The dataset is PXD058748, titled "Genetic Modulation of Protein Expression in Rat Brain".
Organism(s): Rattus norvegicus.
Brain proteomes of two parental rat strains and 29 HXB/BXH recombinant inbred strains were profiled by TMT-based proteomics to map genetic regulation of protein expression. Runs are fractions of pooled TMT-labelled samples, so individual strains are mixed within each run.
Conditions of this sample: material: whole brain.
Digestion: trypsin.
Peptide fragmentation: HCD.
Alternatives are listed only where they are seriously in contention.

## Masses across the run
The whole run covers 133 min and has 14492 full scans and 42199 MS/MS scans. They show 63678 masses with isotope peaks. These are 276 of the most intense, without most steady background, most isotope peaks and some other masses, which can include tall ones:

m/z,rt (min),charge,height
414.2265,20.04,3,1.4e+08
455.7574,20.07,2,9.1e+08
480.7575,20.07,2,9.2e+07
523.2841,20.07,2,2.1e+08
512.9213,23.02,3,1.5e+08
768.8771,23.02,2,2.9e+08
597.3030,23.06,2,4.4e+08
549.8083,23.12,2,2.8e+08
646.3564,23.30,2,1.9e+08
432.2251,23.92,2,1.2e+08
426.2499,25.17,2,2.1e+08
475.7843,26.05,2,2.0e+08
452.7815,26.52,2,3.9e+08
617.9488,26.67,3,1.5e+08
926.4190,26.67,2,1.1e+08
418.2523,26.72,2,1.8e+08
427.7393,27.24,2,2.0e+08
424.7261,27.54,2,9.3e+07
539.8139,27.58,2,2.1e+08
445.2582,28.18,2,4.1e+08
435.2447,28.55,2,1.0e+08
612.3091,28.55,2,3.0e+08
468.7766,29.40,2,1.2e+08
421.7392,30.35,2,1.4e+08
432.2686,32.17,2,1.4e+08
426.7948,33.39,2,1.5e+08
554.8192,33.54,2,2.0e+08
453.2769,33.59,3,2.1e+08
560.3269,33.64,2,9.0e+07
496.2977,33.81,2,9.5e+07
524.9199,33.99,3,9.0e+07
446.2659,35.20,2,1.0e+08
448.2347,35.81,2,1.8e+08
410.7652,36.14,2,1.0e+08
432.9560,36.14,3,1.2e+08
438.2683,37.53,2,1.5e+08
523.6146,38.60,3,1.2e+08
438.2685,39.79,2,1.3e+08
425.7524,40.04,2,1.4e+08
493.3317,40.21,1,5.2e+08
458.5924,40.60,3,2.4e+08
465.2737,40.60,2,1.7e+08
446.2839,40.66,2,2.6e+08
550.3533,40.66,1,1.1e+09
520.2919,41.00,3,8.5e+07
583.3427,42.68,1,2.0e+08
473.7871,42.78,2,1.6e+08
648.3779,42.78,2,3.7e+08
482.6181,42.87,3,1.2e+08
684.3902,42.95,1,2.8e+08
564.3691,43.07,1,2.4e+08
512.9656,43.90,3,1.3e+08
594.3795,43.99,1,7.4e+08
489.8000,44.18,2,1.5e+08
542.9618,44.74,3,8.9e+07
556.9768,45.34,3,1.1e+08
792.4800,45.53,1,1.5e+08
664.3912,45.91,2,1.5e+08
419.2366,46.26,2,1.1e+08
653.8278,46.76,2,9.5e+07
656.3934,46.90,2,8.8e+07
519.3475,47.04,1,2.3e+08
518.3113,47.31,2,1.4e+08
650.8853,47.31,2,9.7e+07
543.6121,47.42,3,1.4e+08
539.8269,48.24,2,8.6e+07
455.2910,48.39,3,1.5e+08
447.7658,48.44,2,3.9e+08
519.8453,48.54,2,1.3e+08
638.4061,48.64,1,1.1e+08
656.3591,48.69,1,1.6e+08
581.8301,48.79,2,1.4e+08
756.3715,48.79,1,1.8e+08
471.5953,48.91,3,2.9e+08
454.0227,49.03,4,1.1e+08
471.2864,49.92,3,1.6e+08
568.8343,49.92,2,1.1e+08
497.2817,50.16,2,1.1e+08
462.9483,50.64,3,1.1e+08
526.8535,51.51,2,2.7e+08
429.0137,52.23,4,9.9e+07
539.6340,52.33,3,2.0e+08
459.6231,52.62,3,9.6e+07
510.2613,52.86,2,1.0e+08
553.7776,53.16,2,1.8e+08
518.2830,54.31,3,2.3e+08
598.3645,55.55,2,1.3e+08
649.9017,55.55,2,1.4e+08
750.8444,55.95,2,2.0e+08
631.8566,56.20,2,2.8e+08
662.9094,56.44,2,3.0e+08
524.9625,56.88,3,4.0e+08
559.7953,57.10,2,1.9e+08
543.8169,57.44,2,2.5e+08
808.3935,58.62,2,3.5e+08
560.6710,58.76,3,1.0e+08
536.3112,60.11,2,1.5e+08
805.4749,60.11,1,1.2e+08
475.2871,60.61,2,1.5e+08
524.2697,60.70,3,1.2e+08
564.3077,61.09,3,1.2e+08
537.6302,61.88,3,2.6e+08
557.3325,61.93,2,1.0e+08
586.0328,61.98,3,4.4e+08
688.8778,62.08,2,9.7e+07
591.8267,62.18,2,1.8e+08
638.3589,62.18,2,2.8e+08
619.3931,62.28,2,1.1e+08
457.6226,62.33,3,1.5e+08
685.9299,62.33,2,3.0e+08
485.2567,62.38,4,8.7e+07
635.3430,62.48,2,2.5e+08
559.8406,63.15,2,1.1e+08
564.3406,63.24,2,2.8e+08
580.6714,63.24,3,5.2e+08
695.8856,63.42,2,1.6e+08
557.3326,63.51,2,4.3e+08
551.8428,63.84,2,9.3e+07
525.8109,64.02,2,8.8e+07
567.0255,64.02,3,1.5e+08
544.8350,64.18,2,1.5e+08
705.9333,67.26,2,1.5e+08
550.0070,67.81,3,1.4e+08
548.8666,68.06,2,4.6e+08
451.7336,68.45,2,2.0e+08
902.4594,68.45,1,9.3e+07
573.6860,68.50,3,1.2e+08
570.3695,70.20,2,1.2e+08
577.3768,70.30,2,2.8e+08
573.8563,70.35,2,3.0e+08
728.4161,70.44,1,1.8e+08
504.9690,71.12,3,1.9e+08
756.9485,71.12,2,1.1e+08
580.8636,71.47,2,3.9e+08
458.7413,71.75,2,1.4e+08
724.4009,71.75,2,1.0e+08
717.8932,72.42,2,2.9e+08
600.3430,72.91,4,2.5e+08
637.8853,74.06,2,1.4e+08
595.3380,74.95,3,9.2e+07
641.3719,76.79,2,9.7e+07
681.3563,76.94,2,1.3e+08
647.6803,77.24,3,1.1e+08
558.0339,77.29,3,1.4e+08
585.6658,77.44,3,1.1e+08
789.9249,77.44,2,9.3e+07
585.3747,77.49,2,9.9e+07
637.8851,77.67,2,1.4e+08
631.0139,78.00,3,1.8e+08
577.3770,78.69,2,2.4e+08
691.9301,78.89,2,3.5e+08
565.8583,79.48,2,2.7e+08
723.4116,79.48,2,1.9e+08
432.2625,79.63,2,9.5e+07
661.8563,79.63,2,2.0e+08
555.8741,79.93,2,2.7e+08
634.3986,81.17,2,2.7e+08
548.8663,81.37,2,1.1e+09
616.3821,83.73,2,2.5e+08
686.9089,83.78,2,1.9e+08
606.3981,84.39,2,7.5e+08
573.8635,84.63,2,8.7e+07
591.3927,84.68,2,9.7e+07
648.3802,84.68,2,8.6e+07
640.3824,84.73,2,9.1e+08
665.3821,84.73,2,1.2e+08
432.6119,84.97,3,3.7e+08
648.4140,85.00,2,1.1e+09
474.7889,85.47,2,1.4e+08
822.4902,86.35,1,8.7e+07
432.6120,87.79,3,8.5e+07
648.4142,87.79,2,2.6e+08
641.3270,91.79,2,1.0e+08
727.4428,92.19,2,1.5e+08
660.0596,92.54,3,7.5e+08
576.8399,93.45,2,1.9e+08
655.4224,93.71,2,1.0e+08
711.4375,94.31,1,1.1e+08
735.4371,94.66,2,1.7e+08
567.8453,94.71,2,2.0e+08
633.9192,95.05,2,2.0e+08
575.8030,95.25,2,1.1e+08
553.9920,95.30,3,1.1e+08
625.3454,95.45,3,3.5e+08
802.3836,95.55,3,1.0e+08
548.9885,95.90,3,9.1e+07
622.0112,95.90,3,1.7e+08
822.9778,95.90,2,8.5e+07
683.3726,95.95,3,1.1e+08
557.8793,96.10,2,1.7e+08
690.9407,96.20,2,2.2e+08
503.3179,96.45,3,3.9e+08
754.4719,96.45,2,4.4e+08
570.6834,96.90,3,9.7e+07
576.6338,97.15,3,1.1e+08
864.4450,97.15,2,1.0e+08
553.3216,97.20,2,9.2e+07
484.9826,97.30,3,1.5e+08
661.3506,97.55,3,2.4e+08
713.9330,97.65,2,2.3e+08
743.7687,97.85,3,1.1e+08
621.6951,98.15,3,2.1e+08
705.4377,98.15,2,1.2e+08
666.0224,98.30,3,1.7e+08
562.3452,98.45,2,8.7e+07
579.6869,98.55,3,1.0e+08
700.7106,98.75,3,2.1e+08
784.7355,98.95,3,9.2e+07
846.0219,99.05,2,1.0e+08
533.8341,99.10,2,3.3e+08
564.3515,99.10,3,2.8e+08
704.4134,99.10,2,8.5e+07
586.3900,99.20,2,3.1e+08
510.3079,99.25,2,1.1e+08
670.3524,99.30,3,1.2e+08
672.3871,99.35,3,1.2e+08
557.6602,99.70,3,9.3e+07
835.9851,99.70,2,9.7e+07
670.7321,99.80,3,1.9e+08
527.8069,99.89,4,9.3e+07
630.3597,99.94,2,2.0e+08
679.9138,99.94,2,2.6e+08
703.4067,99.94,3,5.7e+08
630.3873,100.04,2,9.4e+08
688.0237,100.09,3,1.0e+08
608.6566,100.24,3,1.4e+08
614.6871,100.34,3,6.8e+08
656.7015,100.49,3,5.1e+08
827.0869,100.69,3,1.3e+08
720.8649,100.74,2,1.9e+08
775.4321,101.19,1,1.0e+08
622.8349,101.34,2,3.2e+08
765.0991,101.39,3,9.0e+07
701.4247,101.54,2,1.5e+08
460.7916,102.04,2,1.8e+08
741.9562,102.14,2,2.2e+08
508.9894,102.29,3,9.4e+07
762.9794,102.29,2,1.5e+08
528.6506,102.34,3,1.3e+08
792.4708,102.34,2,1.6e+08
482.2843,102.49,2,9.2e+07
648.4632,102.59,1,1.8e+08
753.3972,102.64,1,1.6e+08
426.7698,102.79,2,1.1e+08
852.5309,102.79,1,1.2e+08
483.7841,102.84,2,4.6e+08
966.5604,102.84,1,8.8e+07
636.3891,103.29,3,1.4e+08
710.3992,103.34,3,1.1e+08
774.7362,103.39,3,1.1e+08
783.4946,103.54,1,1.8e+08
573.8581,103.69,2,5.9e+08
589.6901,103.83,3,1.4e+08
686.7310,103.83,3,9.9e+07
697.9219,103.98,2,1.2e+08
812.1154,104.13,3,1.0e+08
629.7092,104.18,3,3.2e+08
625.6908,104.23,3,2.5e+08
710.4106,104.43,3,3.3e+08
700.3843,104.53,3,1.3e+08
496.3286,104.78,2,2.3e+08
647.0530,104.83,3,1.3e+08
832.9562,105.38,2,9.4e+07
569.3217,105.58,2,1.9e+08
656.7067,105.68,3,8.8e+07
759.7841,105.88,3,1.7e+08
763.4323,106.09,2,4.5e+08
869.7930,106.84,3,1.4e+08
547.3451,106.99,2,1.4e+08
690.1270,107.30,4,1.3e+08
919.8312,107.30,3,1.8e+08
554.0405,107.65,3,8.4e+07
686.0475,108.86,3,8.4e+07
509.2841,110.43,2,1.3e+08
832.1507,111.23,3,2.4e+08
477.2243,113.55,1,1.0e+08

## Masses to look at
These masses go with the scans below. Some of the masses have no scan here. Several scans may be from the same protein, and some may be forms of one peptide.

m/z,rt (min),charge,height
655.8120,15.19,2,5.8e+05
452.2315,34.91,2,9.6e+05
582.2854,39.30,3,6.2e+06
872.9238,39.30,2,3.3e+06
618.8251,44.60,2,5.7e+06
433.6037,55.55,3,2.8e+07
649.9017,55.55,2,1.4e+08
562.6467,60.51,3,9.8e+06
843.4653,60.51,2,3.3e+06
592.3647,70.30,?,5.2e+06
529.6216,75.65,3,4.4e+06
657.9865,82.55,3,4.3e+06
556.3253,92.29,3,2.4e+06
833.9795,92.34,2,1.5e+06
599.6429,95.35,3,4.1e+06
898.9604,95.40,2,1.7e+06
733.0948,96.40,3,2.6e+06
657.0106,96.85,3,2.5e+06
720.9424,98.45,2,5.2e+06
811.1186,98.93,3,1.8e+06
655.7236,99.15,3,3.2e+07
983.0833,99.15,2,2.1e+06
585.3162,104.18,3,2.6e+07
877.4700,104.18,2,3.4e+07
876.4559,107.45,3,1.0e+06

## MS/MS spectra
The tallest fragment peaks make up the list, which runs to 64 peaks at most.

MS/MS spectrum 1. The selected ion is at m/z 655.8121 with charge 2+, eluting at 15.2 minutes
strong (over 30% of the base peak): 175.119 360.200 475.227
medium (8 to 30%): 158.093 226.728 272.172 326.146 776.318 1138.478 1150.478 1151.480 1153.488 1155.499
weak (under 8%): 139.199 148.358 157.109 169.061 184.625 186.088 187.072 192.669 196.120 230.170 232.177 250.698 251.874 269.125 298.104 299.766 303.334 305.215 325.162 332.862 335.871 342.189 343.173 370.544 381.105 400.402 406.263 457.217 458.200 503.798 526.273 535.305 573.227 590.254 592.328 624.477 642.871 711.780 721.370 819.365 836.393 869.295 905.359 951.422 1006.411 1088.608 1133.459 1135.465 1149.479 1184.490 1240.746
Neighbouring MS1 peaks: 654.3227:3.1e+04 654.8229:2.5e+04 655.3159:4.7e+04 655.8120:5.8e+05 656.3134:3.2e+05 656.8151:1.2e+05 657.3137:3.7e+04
Best match: [+304.2071]-TEGEDDGQR, 99%
Source protein: cAMP-dependent protein kinase inhibitor alpha (Pkia, P63249)
Matched peaks:
157.109 → y1-H2O+
158.093 → y1-NH3+
169.061 → internal EG-H2O
175.119 → y1+
186.088 → internal GQ
187.072 → internal EG
305.215 → whole tag
342.189 → y3-H2O+
343.173 → y3-NH3+
360.200 → y3+
406.263 → b1+
457.217 → y4-H2O+
458.200 → y4-NH3+
475.227 → y4+
535.305 → b2+
573.227 → y5-NH3+
590.254 → y5+
592.328 → b3+
721.370 → b4+
776.318 → y7+
836.393 → b5+
905.359 → y8+
951.422 → b6+

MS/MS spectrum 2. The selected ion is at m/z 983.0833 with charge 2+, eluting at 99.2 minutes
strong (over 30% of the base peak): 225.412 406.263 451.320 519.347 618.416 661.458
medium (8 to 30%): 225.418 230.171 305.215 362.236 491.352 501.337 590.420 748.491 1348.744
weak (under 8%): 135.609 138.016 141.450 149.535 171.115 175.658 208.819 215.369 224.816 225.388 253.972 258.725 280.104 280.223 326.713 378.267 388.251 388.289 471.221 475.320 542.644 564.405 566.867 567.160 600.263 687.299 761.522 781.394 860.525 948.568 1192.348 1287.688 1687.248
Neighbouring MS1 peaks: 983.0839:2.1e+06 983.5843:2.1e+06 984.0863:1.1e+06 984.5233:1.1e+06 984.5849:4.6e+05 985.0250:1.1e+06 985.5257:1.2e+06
Best match: [+304.2071]-TLVPSGSAAESPLK[+304.2071], 99%
Source protein: CRACD like (Cracdl, A0A8I6AQQ3)
Matched peaks:
305.215 → whole tag
378.267 → a1+
406.263 → b1+
451.320 → y1+
471.221 → internal PSGSAA
491.352 → a2+
501.337 → b2-H2O+
519.347 → b2+
564.405 → y2+
590.420 → a3+
618.416 → b3+
661.458 → y3+
748.491 → y4+
948.568 → y6+

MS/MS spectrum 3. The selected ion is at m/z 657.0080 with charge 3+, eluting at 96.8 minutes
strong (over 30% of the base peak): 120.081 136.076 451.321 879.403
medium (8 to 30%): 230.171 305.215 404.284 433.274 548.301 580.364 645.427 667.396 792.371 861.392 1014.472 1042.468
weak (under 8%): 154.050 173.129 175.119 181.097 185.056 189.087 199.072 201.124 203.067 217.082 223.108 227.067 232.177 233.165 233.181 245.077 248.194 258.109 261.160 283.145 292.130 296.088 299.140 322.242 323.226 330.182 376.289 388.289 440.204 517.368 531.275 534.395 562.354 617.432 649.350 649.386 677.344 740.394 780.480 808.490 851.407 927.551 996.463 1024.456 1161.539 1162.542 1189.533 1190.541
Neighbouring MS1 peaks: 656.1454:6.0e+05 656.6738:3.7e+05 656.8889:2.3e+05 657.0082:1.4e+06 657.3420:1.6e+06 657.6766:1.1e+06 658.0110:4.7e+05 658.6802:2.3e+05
Best match: [+304.2071]-QDEDSYFLSEK[+304.2071], 99%
Source protein: Zinc transporter ZIP12 (Slc39a12, A0ABK0LAK9)
Matched peaks:
120.081 → imm F
136.076 → imm Y
173.129 → internal LS-CO
185.056 → internal DS-H2O
189.087 → internal SE-CO
199.072 → internal SE-H2O
201.124 → internal LS
203.067 → internal DS
217.082 → internal SE
227.067 → internal DE-H2O
233.165 → internal FL-CO
245.077 → internal DE
261.160 → internal FL
305.215 → whole tag
433.274 → b1+
451.321 → y1+
531.275 → b2-NH3+
548.301 → b2+
562.354 → y2-H2O+
580.364 → y2+
649.350 → a3+
649.386 → y3-H2O+
667.396 → y3+
677.344 → b3+
780.480 → y4+
792.371 → b4+
851.407 → a5+
861.392 → b5-H2O+
879.403 → b5+
927.551 → y5+
1014.472 → a6+
1024.456 → b6-H2O+
1042.468 → b6+
1161.539 → a7+
1162.542 → a7+ M+1
1189.533 → b7+
1190.541 → b7+ M+1

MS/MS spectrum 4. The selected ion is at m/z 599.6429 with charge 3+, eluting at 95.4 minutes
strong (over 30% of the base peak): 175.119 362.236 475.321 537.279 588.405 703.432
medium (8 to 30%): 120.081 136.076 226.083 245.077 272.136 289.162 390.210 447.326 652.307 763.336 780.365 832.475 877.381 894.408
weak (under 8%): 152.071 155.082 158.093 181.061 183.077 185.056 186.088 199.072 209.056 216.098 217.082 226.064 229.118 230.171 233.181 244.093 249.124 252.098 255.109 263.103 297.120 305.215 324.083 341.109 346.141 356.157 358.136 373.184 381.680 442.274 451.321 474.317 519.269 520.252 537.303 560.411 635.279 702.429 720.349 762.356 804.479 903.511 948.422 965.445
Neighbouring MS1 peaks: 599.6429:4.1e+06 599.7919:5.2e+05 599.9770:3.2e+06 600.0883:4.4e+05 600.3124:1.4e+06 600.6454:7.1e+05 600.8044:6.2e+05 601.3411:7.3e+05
Best match: [+304.2071]-GLIDEANQDFTNR, 99%
Source protein: Fibrinogen alpha chain (Fga, P06399)
Matched peaks:
120.081 → imm F
158.093 → y1-NH3+
175.119 → y1+
186.088 → internal AN
216.098 → internal TN
217.082 → internal DE-CO
229.118 → internal ID
244.093 → internal QD
245.077 → internal DE
249.124 → internal FT
263.103 → internal DF
272.136 → y2-NH3+
289.162 → y2+
305.215 → whole tag
358.136 → internal NQD
362.236 → b1+
373.184 → y3-NH3+
381.680 → y6-H2O++
390.210 → y3+
447.326 → a2+
475.321 → b2+
519.269 → y4-H2O+
520.252 → y4-NH3+
537.279 → y4+
560.411 → a3+
588.405 → b3+
635.279 → y5-NH3+
652.307 → y5+
703.432 → b4+
762.356 → y6-H2O+
763.336 → y6-NH3+
780.365 → y6+
804.479 → a5+
832.475 → b5+
877.381 → y7-NH3+
894.408 → y7+
903.511 → b6+
948.422 → y8-NH3+
965.445 → y8+

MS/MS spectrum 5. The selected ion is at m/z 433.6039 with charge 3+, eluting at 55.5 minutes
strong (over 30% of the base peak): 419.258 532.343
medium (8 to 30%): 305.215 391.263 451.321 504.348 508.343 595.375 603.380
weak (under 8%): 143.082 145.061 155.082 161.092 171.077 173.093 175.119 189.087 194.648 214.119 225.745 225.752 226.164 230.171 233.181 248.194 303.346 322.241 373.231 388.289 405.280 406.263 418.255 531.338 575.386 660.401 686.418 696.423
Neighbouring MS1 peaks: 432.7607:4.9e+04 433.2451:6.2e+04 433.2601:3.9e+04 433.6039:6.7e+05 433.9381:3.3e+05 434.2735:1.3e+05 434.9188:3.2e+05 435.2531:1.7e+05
Best match: [+304.2071]-NIATSGK[+304.2071], 99%
Source protein: Alpha-1,4 glucan phosphorylase (Pygm, G3V8V3)
Matched peaks:
145.061 → internal SG
155.082 → internal AT-H2O
161.092 → internal TS-CO
171.077 → internal TS-H2O
173.093 → internal AT
189.087 → internal TS
226.164 → y1++
305.215 → whole tag
391.263 → a1+
419.258 → b1+
451.321 → y1+
504.348 → a2+
508.343 → y2+
532.343 → b2+
575.386 → a3+
595.375 → y3+
603.380 → b3+
686.418 → b4-H2O+
696.423 → y4+

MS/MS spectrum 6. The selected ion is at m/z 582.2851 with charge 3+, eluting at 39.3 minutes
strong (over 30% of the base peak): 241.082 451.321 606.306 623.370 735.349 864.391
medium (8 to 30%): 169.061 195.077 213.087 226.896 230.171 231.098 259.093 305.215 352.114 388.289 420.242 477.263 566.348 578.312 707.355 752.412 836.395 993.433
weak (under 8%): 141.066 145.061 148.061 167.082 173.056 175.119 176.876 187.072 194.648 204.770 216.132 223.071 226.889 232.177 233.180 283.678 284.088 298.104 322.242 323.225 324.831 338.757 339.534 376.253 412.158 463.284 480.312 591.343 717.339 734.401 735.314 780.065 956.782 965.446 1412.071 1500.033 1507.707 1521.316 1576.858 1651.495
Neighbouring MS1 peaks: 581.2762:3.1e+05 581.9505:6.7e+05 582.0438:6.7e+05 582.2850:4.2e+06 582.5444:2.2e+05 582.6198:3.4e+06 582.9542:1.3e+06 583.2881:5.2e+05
Best match: [+304.2071]-DGEEEEEGDK[+304.2071], 99%
Source protein: Enhancer trap locus 4 (Etl4, A0A8I6GEH8)
Matched peaks:
145.061 → internal GD-CO
169.061 → internal GE-H2O
173.056 → internal GD
187.072 → internal GE
231.098 → internal EE-CO
241.082 → internal EE-H2O
259.093 → internal EE
283.678 → y2++
305.215 → whole tag
420.242 → b1+
451.321 → y1+
477.263 → b2+
566.348 → y2+
578.312 → a3+
606.306 → b3+
623.370 → y3+
707.355 → a4+
717.339 → b4-H2O+
734.401 → y4-H2O+
735.349 → b4+
752.412 → y4+
836.395 → a5+
864.391 → b5+
965.446 → a6+
993.433 → b6+

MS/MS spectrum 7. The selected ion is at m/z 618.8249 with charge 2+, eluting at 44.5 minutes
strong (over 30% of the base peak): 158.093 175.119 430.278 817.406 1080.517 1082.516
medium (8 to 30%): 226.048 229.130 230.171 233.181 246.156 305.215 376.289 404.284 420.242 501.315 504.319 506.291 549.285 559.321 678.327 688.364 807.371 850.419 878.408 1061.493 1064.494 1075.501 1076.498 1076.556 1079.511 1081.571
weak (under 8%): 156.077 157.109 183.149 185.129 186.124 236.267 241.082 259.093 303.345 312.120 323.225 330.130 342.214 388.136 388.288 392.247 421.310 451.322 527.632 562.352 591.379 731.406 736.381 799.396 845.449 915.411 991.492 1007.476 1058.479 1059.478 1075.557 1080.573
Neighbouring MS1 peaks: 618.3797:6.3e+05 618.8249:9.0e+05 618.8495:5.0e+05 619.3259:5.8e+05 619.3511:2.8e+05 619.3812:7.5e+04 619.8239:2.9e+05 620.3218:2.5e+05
Best match: [+304.2071]-DEEEALAR, 99%
Source protein: CWF19-like protein 1 (Cwf19l1, A6JHE9)
Matched peaks:
157.109 → y1-H2O+
158.093 → y1-NH3+
175.119 → y1+
185.129 → internal AL
229.130 → y2-NH3+
241.082 → internal EE-H2O
246.156 → y2+
259.093 → internal EE
305.215 → whole tag
312.120 → internal EEA-H2O
330.130 → internal EEA
342.214 → y3-NH3+
388.136 → internal EEE
392.247 → a1+
420.242 → b1+
430.278 → y4+
549.285 → b2+
559.321 → y5+
678.327 → b3+
688.364 → y6+
799.396 → y7-H2O+
807.371 → b4+
817.406 → y7+
878.408 → b5+
991.492 → b6+

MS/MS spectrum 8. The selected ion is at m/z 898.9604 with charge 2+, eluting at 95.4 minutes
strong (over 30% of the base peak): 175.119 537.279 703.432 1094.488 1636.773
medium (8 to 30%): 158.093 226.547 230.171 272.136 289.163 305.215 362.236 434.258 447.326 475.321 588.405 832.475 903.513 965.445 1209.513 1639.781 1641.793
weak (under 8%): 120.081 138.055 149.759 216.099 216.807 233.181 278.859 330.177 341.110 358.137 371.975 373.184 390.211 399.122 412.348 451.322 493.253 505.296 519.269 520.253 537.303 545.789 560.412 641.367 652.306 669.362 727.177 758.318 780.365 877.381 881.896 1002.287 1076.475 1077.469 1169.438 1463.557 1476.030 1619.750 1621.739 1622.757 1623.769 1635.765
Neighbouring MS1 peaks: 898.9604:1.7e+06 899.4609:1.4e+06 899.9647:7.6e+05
Same neutral mass as scan 4, in a different charge state and at about the same time. The peaks in common include scan 4's b6+, y1+, y2+, y3+, y4+, y5+, y6+ and y8+.
Best match: [+304.2071]-GLIDEANQDFTNR, 99%
Source protein: Fibrinogen alpha chain (Fga, P06399)
Matched peaks:
120.081 → imm F
158.093 → y1-NH3+
175.119 → y1+
216.099 → internal TN
272.136 → y2-NH3+
289.163 → y2+
305.215 → whole tag
358.137 → internal NQD
362.236 → b1+
373.184 → y3-NH3+
390.211 → y3+
447.326 → a2+
475.321 → b2+
519.269 → y4-H2O+
520.253 → y4-NH3+
537.279 → y4+
560.412 → a3+
588.405 → b3+
652.306 → y5+
703.432 → b4+
780.365 → y6+
832.475 → b5+
877.381 → y7-NH3+
903.513 → b6+
965.445 → y8+
1076.475 → y9-H2O+
1077.469 → y9-NH3+
1094.488 → y9+
1209.513 → y10+

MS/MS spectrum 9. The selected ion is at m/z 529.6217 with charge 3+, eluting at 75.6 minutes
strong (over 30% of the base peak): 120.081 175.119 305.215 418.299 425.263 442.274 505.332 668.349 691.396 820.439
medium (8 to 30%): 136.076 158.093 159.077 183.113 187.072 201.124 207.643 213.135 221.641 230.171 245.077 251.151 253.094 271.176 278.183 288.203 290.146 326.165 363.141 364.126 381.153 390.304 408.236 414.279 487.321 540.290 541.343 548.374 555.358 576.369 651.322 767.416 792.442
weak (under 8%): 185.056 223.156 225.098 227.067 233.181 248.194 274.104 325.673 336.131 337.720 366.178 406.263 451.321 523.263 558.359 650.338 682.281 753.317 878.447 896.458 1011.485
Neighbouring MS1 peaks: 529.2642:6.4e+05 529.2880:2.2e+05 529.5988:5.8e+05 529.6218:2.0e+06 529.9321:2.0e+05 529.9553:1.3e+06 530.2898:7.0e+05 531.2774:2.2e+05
Best match: [+304.2071]-LSADEVQDHLR, 99%
Source protein: Ketimine reductase mu-crystallin (Crym, Q9QYU4)
Matched peaks:
158.093 → y1-NH3+
159.077 → internal SA
175.119 → y1+
187.072 → internal AD
213.135 → y3++
223.156 → internal HL-CO
225.098 → internal DH-CO
227.067 → internal DE-H2O
245.077 → internal DE
251.151 → internal HL
253.094 → internal DH
271.176 → y2-NH3+
274.104 → internal SAD
288.203 → y2+
305.215 → whole tag
325.673 → y5-H2O++
326.165 → y5-NH3++
366.178 → internal DHL
381.153 → internal QDH
390.304 → a1+
408.236 → y3-NH3+
418.299 → b1+
425.263 → y3+
487.321 → b2-H2O+
505.332 → b2+
523.263 → y4-NH3+
540.290 → y4+
548.374 → a3+
558.359 → b3-H2O+
576.369 → b3+
651.322 → y5-NH3+
668.349 → y5+
691.396 → b4+
767.416 → y6+
792.442 → a5+
820.439 → b5+
878.447 → y7-H2O+
896.458 → y7+
1011.485 → y8+

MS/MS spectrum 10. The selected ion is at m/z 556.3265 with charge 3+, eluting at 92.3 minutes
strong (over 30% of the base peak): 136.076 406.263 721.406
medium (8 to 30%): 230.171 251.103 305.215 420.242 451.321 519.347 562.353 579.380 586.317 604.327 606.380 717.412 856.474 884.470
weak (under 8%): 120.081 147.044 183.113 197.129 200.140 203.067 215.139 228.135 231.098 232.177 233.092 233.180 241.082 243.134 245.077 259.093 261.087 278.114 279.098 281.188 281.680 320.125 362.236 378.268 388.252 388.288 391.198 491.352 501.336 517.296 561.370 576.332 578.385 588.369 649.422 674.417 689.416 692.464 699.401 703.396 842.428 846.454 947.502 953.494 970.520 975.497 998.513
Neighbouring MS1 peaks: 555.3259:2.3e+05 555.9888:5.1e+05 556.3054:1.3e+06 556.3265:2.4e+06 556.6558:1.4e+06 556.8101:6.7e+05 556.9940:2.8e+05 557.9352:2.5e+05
Best match: [+304.2071]-DPSLEEIQK[+304.2071], 90%
Source protein: Stathmin-4 (Stmn4, P63043)
Matched peaks:
281.680 → y2-NH3++
305.215 → whole tag
420.242 → b1+
451.321 → y1+
517.296 → b2+
561.370 → y2-H2O+
562.353 → y2-NH3+
576.332 → a3+
579.380 → y2+
586.317 → b3-H2O+
604.327 → b3+
689.416 → a4+
692.464 → y3+
699.401 → b4-H2O+
717.412 → b4+
846.454 → b5+
947.502 → a6+
975.497 → b6+

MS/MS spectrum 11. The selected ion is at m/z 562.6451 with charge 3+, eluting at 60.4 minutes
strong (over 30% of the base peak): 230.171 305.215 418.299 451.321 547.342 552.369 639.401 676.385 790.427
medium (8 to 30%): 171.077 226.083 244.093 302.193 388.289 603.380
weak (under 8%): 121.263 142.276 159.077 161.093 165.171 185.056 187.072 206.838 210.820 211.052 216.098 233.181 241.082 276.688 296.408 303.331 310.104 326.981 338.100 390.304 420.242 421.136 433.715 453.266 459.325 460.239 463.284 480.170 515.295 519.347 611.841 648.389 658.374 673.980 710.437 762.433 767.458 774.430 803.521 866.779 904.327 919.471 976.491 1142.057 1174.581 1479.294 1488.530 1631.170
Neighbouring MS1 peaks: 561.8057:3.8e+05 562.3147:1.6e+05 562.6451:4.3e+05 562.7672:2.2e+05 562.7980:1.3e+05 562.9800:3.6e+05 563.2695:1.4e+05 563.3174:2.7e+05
Best match: [+304.2071]-LEENEGASTK[+304.2071], 99%
Source protein: SUMO-activating enzyme subunit 2 (Uba2, B1WC32)
Matched peaks:
159.077 → internal AS
187.072 → internal EG
216.098 → internal GAS
226.083 → internal EN-H2O
244.093 → internal EN
276.688 → y2++
305.215 → whole tag
390.304 → a1+
418.299 → b1+
451.321 → y1+
519.347 → a2+
547.342 → b2+
552.369 → y2+
639.401 → y3+
648.389 → a3+
658.374 → b3-H2O+
676.385 → b3+
710.437 → y4+
762.433 → a4+
767.458 → y5+
790.427 → b4+
919.471 → b5+
976.491 → b6+

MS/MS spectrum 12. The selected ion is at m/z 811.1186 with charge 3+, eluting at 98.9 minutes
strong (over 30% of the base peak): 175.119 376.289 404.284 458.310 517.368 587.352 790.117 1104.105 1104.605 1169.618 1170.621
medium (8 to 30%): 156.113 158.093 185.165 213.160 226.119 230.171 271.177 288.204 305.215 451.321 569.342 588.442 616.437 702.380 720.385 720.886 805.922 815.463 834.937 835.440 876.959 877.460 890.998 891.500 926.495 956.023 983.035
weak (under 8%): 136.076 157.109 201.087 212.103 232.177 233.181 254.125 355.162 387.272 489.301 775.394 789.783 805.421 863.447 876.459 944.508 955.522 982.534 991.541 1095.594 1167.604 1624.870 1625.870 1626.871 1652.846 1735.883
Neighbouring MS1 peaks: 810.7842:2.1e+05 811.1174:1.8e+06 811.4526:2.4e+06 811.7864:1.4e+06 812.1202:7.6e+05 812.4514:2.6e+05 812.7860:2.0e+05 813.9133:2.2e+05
Best match: [+304.2071]-VLVM[+15.9949]GATNRPQELDEAVLR, 99%
Source protein: Spastin (Spast, B2RYN7)
Matched peaks:
157.109 → y1-H2O+
158.093 → y1-NH3+
175.119 → y1+
185.165 → internal LV-CO
201.087 → internal EA
213.160 → internal LV
226.119 → internal PQ
271.177 → y2-NH3+
288.204 → y2+
305.215 → whole tag
355.162 → internal PQE
376.289 → a1+
387.272 → y3+
404.284 → b1+
458.310 → y4+
517.368 → b2+
569.342 → y5-H2O+
587.352 → y5+
588.442 → a3+
616.437 → b3+
702.380 → y6+
720.385 → y12++
720.886 → y12++ M+1
789.783 → p-CH4SO+++
815.463 → y7+
834.937 → y15++
835.440 → y15++ M+1
926.495 → y8-H2O+
944.508 → y8+
1169.618 → y10+
1170.621 → y10+ M+1

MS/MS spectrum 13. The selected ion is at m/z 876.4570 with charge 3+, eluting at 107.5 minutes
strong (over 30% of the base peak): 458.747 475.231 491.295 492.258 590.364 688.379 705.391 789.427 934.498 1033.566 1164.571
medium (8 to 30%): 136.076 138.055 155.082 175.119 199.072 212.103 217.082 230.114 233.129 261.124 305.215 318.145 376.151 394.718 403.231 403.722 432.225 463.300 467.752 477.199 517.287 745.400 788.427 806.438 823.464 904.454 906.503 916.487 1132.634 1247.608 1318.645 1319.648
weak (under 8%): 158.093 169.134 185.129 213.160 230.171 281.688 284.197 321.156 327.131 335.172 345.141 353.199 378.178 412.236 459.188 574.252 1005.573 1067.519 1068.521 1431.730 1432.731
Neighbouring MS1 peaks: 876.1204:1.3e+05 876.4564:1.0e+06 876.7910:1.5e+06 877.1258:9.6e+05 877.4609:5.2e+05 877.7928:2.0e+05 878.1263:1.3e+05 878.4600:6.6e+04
Best match: [+304.2071]-WVDTQVVLAM[+15.9949]PYDTPVPGYR, 99%
Source protein: Alpha-1,4 glucan phosphorylase (Pygm, G3V8V3)
Matched peaks:
136.076 → imm Y
155.082 → internal PG
158.093 → y1-NH3+
175.119 → y1+
185.129 → internal LA
199.072 → internal DT-H2O
212.103 → internal TQ-H2O
213.160 → internal VL
217.082 → internal DT
230.114 → internal TQ
233.129 → internal PY-CO
261.124 → internal PY
284.197 → internal VLA
305.215 → whole tag
318.145 → internal PGY
321.156 → y2-NH3+
327.131 → internal DTQ-H2O
345.141 → internal DTQ
376.151 → internal PYD
378.178 → y3-NH3+
463.300 → a1+
475.231 → y4-NH3+
477.199 → internal PYDT
491.295 → b1+
492.258 → y4+
574.252 → internal PYDTP
590.364 → b2+
688.379 → y6+
705.391 → b3+
788.427 → b4-H2O+
789.427 → y7+
806.438 → b4+
904.454 → y8+
906.503 → a5+
916.487 → b5-H2O+
934.498 → b5+
1005.573 → a6+
1033.566 → b6+
1067.519 → y9+
1068.521 → y9+ M+1
1132.634 → b7+
1164.571 → y10+
1247.608 → y11-CH4SO+
1318.645 → y12-CH4SO+
1319.648 → y12-CH4SO+ M+1
1431.730 → y13-CH4SO+
1432.731 → y13-CH4SO+ M+1

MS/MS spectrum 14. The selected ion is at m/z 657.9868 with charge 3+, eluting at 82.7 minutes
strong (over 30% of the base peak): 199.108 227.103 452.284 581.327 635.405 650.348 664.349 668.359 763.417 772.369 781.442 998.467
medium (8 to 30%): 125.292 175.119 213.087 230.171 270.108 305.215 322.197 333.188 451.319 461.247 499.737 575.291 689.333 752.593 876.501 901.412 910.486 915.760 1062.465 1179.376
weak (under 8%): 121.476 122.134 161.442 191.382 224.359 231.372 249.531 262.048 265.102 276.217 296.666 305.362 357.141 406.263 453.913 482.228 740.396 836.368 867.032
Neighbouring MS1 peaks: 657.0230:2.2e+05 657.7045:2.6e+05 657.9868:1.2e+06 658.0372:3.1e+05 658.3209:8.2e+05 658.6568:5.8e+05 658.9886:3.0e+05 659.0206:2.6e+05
Best match: [+304.2071]-FESLEPEM[+15.9949]NNQASR, 99%
Source protein: Spectrin beta chain (Sptbn1, A6JQC5)
Matched peaks:
175.119 → y1+
199.108 → internal EP-CO
227.103 → internal EP
305.215 → whole tag
333.188 → y3+
452.284 → b1+
461.247 → y4+
575.291 → y5+
581.327 → b2+
650.348 → b3-H2O+
668.359 → b3+
689.333 → y6+
772.369 → y7-CH4SO+
781.442 → b4+
836.368 → y7+
901.412 → y8-CH4SO+
910.486 → b5+
998.467 → y9-CH4SO+
1062.465 → y9+

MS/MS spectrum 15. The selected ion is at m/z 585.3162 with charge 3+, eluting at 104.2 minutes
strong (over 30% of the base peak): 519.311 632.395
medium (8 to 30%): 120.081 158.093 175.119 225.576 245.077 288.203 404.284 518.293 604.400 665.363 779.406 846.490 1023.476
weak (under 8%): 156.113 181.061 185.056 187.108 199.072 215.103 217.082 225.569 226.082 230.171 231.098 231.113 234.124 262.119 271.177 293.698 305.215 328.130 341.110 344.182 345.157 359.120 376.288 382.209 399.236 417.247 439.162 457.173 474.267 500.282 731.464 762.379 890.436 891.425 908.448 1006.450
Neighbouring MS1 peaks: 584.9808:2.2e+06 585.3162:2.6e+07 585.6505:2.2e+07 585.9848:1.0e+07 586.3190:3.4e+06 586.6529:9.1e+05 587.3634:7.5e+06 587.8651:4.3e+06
Best match: [+304.2071]-VDLVDENFTELR, 99%
Source protein: Ubiquitin-conjugating enzyme E2 K (Ube2k, A0A8I6A356)
Matched peaks:
120.081 → imm F
158.093 → y1-NH3+
175.119 → y1+
187.108 → internal VD-CO
215.103 → internal VD
217.082 → internal DE-CO
231.098 → internal TE
234.124 → internal NF-CO
245.077 → internal DE
262.119 → internal NF
271.177 → y2-NH3+
288.203 → y2+
305.215 → whole tag
341.110 → internal DEN-H2O
344.182 → internal TEL
359.120 → internal DEN
376.288 → a1+
399.236 → y3-H2O+
404.284 → b1+
417.247 → y3+
500.282 → y4-H2O+
518.293 → y4+
519.311 → b2+
604.400 → a3+
632.395 → b3+
665.363 → y5+
731.464 → b4+
762.379 → y6-NH3+
779.406 → y6+
846.490 → b5+
890.436 → y7-H2O+
891.425 → y7-NH3+
908.448 → y7+
1006.450 → y8-NH3+
1023.476 → y8+

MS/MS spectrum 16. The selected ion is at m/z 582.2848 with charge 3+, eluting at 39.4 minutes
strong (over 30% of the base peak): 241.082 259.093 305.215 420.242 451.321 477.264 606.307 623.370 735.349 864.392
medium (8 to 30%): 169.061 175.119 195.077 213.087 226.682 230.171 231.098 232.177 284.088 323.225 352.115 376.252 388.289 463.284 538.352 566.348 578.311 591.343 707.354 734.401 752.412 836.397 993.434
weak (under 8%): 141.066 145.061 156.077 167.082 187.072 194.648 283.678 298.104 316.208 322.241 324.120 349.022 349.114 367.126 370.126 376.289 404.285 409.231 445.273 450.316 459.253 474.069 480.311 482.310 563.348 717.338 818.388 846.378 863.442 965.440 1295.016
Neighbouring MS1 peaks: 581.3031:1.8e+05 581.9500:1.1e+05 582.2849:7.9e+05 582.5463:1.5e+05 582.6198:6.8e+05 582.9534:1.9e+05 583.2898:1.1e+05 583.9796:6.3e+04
The same precursor as scan 6 and at about the same time. Shared peaks include that scan's b4+, b5+, b6+, y1+, y2+, y2++, y3+ and y4+.
Best match: [+304.2071]-DGEEEEEGDK[+304.2071], 99%
Source protein: Enhancer trap locus 4 (Etl4, A0A8I6GEH8)
Matched peaks:
169.061 → internal GE-H2O
187.072 → internal GE
231.098 → internal EE-CO
241.082 → internal EE-H2O
259.093 → internal EE
283.678 → y2++
305.215 → whole tag
420.242 → b1+
451.321 → y1+
459.253 → b2-H2O+
477.264 → b2+
566.348 → y2+
578.311 → a3+
606.307 → b3+
623.370 → y3+
707.354 → a4+
717.338 → b4-H2O+
734.401 → y4-H2O+
735.349 → b4+
752.412 → y4+
836.397 → a5+
846.378 → b5-H2O+
863.442 → y5-H2O+
864.392 → b5+
965.440 → a6+
993.434 → b6+

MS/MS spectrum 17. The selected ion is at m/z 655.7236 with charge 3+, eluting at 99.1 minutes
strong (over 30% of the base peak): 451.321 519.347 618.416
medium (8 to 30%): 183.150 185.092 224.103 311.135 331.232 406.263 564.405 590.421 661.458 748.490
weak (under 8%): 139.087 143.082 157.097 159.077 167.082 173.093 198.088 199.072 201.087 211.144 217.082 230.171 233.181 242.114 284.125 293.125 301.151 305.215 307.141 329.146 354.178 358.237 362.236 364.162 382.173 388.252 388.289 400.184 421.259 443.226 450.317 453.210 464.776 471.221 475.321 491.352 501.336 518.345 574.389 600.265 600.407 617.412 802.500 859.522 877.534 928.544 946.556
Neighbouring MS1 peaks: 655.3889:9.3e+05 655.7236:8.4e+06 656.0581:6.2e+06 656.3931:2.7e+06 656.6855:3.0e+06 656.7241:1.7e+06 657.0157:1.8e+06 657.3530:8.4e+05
The same neutral mass as scan 2, in a different charge state and at about the same time. The peaks in common include scan 2's b1+, b2+, b3+, y1+, y2+, y3+ and y4+.
Best match: [+304.2071]-TLVPSGSAAESPLK[+304.2071], 99%
Source protein: CRACD like (Cracdl, A0A8I6AQQ3)
Matched peaks:
143.082 → internal AA
157.097 → internal PS-CO
159.077 → internal SA
167.082 → internal PS-H2O
173.093 → internal AE-CO
183.150 → internal PL-CO
185.092 → internal PS
199.072 → internal ES-H2O
201.087 → internal AE
211.144 → internal PL
217.082 → internal ES
224.103 → internal PSG-H2O
242.114 → internal PSG
305.215 → whole tag
329.146 → internal PSGS
331.232 → y3++
400.184 → internal PSGSA
406.263 → b1+
451.321 → y1+
471.221 → internal PSGSAA
491.352 → a2+
501.336 → b2-H2O+
519.347 → b2+
564.405 → y2+
590.421 → a3+
600.407 → b3-H2O+
618.416 → b3+
661.458 → y3+
748.490 → y4+
802.500 → b5+
859.522 → b6+
877.534 → y5+
928.544 → b7-H2O+
946.556 → b7+

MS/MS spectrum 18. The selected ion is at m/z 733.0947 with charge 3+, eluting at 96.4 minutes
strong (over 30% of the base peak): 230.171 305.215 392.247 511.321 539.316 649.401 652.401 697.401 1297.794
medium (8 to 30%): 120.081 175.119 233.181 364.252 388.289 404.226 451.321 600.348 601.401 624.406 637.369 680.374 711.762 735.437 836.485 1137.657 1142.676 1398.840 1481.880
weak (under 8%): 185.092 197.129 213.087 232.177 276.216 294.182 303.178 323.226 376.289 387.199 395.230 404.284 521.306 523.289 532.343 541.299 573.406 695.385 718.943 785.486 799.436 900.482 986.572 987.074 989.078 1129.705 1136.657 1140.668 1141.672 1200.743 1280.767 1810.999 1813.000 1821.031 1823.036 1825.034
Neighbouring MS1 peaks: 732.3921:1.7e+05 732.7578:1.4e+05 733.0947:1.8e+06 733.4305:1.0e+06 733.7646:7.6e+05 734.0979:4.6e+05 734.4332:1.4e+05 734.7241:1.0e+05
Best match: [+304.2071]-SFLM[+15.9949]TPAK[+304.2071]PPVTQR, 99%
Source protein: CRACD like (Cracdl, A0A8I6AQQ3)
Matched peaks:
120.081 → imm F
175.119 → y1+
197.129 → internal PV
294.182 → internal PPV
303.178 → y2+
305.215 → whole tag
364.252 → a1+
387.199 → y3-NH3+
392.247 → b1+
395.230 → internal PPVT
404.226 → y3+
511.321 → a2+
521.306 → b2-H2O+
523.289 → internal PPVTQ
539.316 → b2+
600.348 → y5+
601.401 → internal PAK[+304.2071]
624.406 → a3+
649.401 → y9++
652.401 → b3+
680.374 → y6-NH3+
697.401 → y6+
711.762 → p-CH4SO+++
735.437 → b4-CH4SO+
799.436 → b4+
836.485 → b5-CH4SO+
900.482 → b5+
1129.705 → y7+
1200.743 → y8+
1280.767 → y9-NH3+
1297.794 → y9+
1398.840 → y10+
1481.880 → y11-CH4SO+

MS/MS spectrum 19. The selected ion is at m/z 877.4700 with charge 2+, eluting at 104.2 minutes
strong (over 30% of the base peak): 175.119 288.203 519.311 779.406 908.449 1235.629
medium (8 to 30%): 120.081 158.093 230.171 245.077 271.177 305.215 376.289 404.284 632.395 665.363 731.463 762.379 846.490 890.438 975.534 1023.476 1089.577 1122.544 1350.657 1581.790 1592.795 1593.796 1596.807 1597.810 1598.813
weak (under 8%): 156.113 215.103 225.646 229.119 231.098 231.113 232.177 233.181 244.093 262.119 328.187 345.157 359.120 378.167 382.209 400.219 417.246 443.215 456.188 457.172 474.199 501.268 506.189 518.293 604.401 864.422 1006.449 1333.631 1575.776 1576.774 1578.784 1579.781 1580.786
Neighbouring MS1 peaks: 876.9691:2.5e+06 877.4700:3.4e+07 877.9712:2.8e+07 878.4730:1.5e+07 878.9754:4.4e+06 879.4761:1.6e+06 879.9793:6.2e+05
Same neutral mass as scan 15, in a different charge state and at about the same time. The peaks in common include that scan's y1+, y2+, y3+, y4+, y5+, y6+, y7+ and y8+.
Best match: [+304.2071]-VDLVDENFTELR, 99%
Source protein: Ubiquitin-conjugating enzyme E2 K (Ube2k, A0A8I6A356)
Matched peaks:
120.081 → imm F
158.093 → y1-NH3+
175.119 → y1+
215.103 → internal VD
229.119 → internal DL
231.098 → internal TE
244.093 → internal EN
245.077 → internal DE
262.119 → internal NF
271.177 → y2-NH3+
288.203 → y2+
305.215 → whole tag
328.187 → internal DLV
359.120 → internal DEN
376.289 → a1+
378.167 → internal FTE
400.219 → y3-NH3+
404.284 → b1+
417.246 → y3+
443.215 → internal DLVD
501.268 → y4-NH3+
506.189 → internal DENF
518.293 → y4+
519.311 → b2+
604.401 → a3+
632.395 → b3+
665.363 → y5+
731.463 → b4+
762.379 → y6-NH3+
779.406 → y6+
846.490 → b5+
890.438 → y7-H2O+
908.449 → y7+
975.534 → b6+
1006.449 → y8-NH3+
1023.476 → y8+
1089.577 → b7+
1122.544 → y9+
1235.629 → y10+
1333.631 → y11-NH3+
1350.657 → y11+

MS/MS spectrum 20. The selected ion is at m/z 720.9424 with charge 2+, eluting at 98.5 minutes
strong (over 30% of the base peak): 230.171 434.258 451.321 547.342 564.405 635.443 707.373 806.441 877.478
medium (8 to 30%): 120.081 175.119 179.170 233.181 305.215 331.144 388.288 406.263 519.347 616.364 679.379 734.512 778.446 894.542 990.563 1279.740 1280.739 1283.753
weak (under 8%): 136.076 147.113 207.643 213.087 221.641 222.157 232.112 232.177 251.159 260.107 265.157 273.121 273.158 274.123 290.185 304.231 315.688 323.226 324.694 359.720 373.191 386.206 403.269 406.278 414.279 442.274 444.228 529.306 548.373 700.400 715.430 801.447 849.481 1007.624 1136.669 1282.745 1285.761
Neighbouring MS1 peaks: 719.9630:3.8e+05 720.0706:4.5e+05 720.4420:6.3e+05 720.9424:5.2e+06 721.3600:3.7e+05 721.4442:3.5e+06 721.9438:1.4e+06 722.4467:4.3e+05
Best match: [+304.2071]-EIC[+57.0215]VAIK[+304.2071], 98%
Source protein: receptor protein-tyrosine kinase (Epha4, D3ZZK3)
Matched peaks:
232.112 → internal C[+57.0215]V-CO
260.107 → internal C[+57.0215]V
274.123 → internal IC[+57.0215]
305.215 → whole tag
331.144 → internal C[+57.0215]VA
373.191 → internal IC[+57.0215]V
406.263 → a1+
434.258 → b1+
444.228 → internal IC[+57.0215]VA
451.321 → y1+
519.347 → a2+
547.342 → b2+
564.405 → y2+
635.443 → y3+
679.379 → a3+
707.373 → b3+
734.512 → y4+
778.446 → a4+
806.441 → b4+
849.481 → a5+
877.478 → b5+
894.542 → y5+
990.563 → b6+
1007.624 → y6+

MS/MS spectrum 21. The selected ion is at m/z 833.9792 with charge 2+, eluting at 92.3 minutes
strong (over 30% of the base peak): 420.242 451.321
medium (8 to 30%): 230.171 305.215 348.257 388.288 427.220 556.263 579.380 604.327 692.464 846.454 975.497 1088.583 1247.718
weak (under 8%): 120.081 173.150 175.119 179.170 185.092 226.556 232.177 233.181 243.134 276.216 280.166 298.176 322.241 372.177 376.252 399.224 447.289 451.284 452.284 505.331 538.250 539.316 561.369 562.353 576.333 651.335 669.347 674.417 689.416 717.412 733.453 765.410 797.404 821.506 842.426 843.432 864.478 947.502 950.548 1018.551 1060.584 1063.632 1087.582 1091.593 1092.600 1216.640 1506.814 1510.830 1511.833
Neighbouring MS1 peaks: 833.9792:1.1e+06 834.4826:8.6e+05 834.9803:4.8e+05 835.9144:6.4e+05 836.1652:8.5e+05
Same neutral mass as scan 10, at another charge and at about the same time. Recurring here: that scan's b1+, b3+, b4+, b5+, b6+, y1+, y2+ and y3+.
Best match: [+304.2071]-DPSLEEIQK[+304.2071], 99%
Source protein: Stathmin-4 (Stmn4, P63043)
Matched peaks:
185.092 → internal PS
243.134 → internal LE
280.166 → internal PSL-H2O
298.176 → internal PSL
305.215 → whole tag
372.177 → internal LEE
420.242 → b1+
427.220 → internal PSLE
451.321 → y1+
556.263 → internal PSLEE
561.369 → y2-H2O+
562.353 → y2-NH3+
576.333 → a3+
579.380 → y2+
604.327 → b3+
669.347 → internal PSLEEI
689.416 → a4+
692.464 → y3+
717.412 → b4+
821.506 → y4+
846.454 → b5+
947.502 → a6+
950.548 → y5+
975.497 → b6+
1060.584 → a7+
1063.632 → y6+
1088.583 → b7+
1216.640 → b8+
1247.718 → y8+

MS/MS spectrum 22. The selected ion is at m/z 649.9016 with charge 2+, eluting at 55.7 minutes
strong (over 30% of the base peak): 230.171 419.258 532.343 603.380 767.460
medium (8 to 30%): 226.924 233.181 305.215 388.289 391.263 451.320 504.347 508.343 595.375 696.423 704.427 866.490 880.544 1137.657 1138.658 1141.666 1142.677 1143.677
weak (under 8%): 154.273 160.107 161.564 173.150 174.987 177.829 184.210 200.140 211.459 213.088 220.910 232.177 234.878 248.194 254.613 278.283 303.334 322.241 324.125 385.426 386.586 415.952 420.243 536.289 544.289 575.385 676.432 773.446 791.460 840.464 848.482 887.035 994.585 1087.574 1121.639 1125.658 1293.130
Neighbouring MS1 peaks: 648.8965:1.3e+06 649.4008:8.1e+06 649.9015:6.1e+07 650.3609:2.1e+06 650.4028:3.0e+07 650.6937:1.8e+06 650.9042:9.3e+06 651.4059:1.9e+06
The same neutral mass as scan 5, at another charge and at about the same time. Recurring here: that scan's b1+, b2+, b3+, y1+, y2+, y3+ and y4+.
Best match: [+304.2071]-NIATSGK[+304.2071], 99%
Source protein: Alpha-1,4 glucan phosphorylase (Pygm, G3V8V3)
Matched peaks:
305.215 → whole tag
391.263 → a1+
419.258 → b1+
451.320 → y1+
504.347 → a2+
508.343 → y2+
532.343 → b2+
575.385 → a3+
595.375 → y3+
603.380 → b3+
676.432 → a4+
696.423 → y4+
704.427 → b4+
767.460 → y5+
773.446 → b5-H2O+
791.460 → b5+
848.482 → b6+
880.544 → y6+

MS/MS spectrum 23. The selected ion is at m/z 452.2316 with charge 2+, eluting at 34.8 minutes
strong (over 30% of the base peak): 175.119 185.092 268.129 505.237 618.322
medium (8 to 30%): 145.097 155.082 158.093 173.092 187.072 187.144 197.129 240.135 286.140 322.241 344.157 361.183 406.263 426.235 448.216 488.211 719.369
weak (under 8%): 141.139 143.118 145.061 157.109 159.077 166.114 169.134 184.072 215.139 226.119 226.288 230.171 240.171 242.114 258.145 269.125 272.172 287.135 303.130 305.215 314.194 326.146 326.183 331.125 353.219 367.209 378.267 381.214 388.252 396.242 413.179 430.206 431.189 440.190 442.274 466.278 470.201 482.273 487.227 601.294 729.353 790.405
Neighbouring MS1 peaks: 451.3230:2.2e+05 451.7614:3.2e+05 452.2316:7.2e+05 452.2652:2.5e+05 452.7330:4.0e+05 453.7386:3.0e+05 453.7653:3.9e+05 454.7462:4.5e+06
Best match: [+42.0106]-AATLGSGER, 99%
Source protein: DNAJC18 (Dnajc18, F7F826)
Matched peaks:
145.061 → internal GS
145.097 → internal AT-CO
155.082 → internal AT-H2O
157.109 → y1-H2O+
158.093 → y1-NH3+
159.077 → internal GE-CO
173.092 → internal AT
175.119 → y1+
185.092 → b2+
187.072 → internal GE
187.144 → internal TL-CO
197.129 → internal TL-H2O
215.139 → internal TL
258.145 → a3+
268.129 → b3-H2O+
286.140 → b3+
287.135 → y2-NH3+
331.125 → internal GSGE
344.157 → y3-NH3+
361.183 → y3+
381.214 → b4-H2O+
430.206 → y4-H2O+
431.189 → y4-NH3+
448.216 → y4+
487.227 → y5-H2O+
488.211 → y5-NH3+
505.237 → y5+
601.294 → y6-NH3+
618.322 → y6+
719.369 → y7+
790.405 → y8+

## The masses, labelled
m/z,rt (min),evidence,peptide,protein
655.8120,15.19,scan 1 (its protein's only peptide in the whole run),[+304.2071]-TEGEDDGQR,Pkia (rests on one peptide)
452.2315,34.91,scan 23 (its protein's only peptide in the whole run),[+42.0106]-AATLGSGER,Dnajc18 (rests on one peptide)
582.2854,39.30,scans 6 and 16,[+304.2071]-DGEEEEEGDK[+304.2071],Etl4
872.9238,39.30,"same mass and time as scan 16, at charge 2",[+304.2071]-DGEEEEEGDK[+304.2071],Etl4
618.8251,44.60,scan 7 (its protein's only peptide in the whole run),[+304.2071]-DEEEALAR,Cwf19l1 (rests on one peptide)
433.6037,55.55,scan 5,[+304.2071]-NIATSGK[+304.2071],Pygm
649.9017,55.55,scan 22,[+304.2071]-NIATSGK[+304.2071],Pygm
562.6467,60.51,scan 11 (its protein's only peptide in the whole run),[+304.2071]-LEENEGASTK[+304.2071],Uba2 (rests on one peptide)
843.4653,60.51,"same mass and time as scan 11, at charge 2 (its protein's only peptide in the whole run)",[+304.2071]-LEENEGASTK[+304.2071],Uba2 (rests on one peptide)
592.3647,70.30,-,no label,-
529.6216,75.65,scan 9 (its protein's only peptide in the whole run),[+304.2071]-LSADEVQDHLR,Crym (rests on one peptide)
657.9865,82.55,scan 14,[+304.2071]-FESLEPEM[+15.9949]NNQASR,Sptbn1
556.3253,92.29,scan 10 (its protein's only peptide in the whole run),[+304.2071]-DPSLEEIQK[+304.2071],Stmn4 (rests on one peptide)
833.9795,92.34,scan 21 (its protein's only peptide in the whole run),[+304.2071]-DPSLEEIQK[+304.2071],Stmn4 (rests on one peptide)
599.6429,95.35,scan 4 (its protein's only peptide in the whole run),[+304.2071]-GLIDEANQDFTNR,Fga (rests on one peptide)
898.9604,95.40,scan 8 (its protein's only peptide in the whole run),[+304.2071]-GLIDEANQDFTNR,Fga (rests on one peptide)
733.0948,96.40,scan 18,[+304.2071]-SFLM[+15.9949]TPAK[+304.2071]PPVTQR,Cracdl
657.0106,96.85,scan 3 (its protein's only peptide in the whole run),[+304.2071]-QDEDSYFLSEK[+304.2071],Slc39a12 (rests on one peptide)
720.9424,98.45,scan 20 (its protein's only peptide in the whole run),[+304.2071]-EIC[+57.0215]VAIK[+304.2071],Epha4 (rests on one peptide)
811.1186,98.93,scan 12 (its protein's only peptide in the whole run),[+304.2071]-VLVM[+15.9949]GATNRPQELDEAVLR,Spast (rests on one peptide)
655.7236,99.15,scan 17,[+304.2071]-TLVPSGSAAESPLK[+304.2071],Cracdl
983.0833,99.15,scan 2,[+304.2071]-TLVPSGSAAESPLK[+304.2071],Cracdl
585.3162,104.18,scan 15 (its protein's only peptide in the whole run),[+304.2071]-VDLVDENFTELR,Ube2k (rests on one peptide)
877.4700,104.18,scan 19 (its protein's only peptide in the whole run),[+304.2071]-VDLVDENFTELR,Ube2k (rests on one peptide)
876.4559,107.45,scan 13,[+304.2071]-WVDTQVVLAM[+15.9949]PYDTPVPGYR,Pygm

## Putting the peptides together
- Scans 2, 17 and 18: 2 peptides of CRACD like (Cracdl, A0A8I6AQQ3). These scans cover residues 708-721 and 1078-1091 of its 1160 residues.
- Scans 5, 13 and 22: 2 peptides of Alpha-1,4 glucan phosphorylase (Pygm, G3V8V3). These scans cover residues 216-235 and 823-829 of its 860 residues.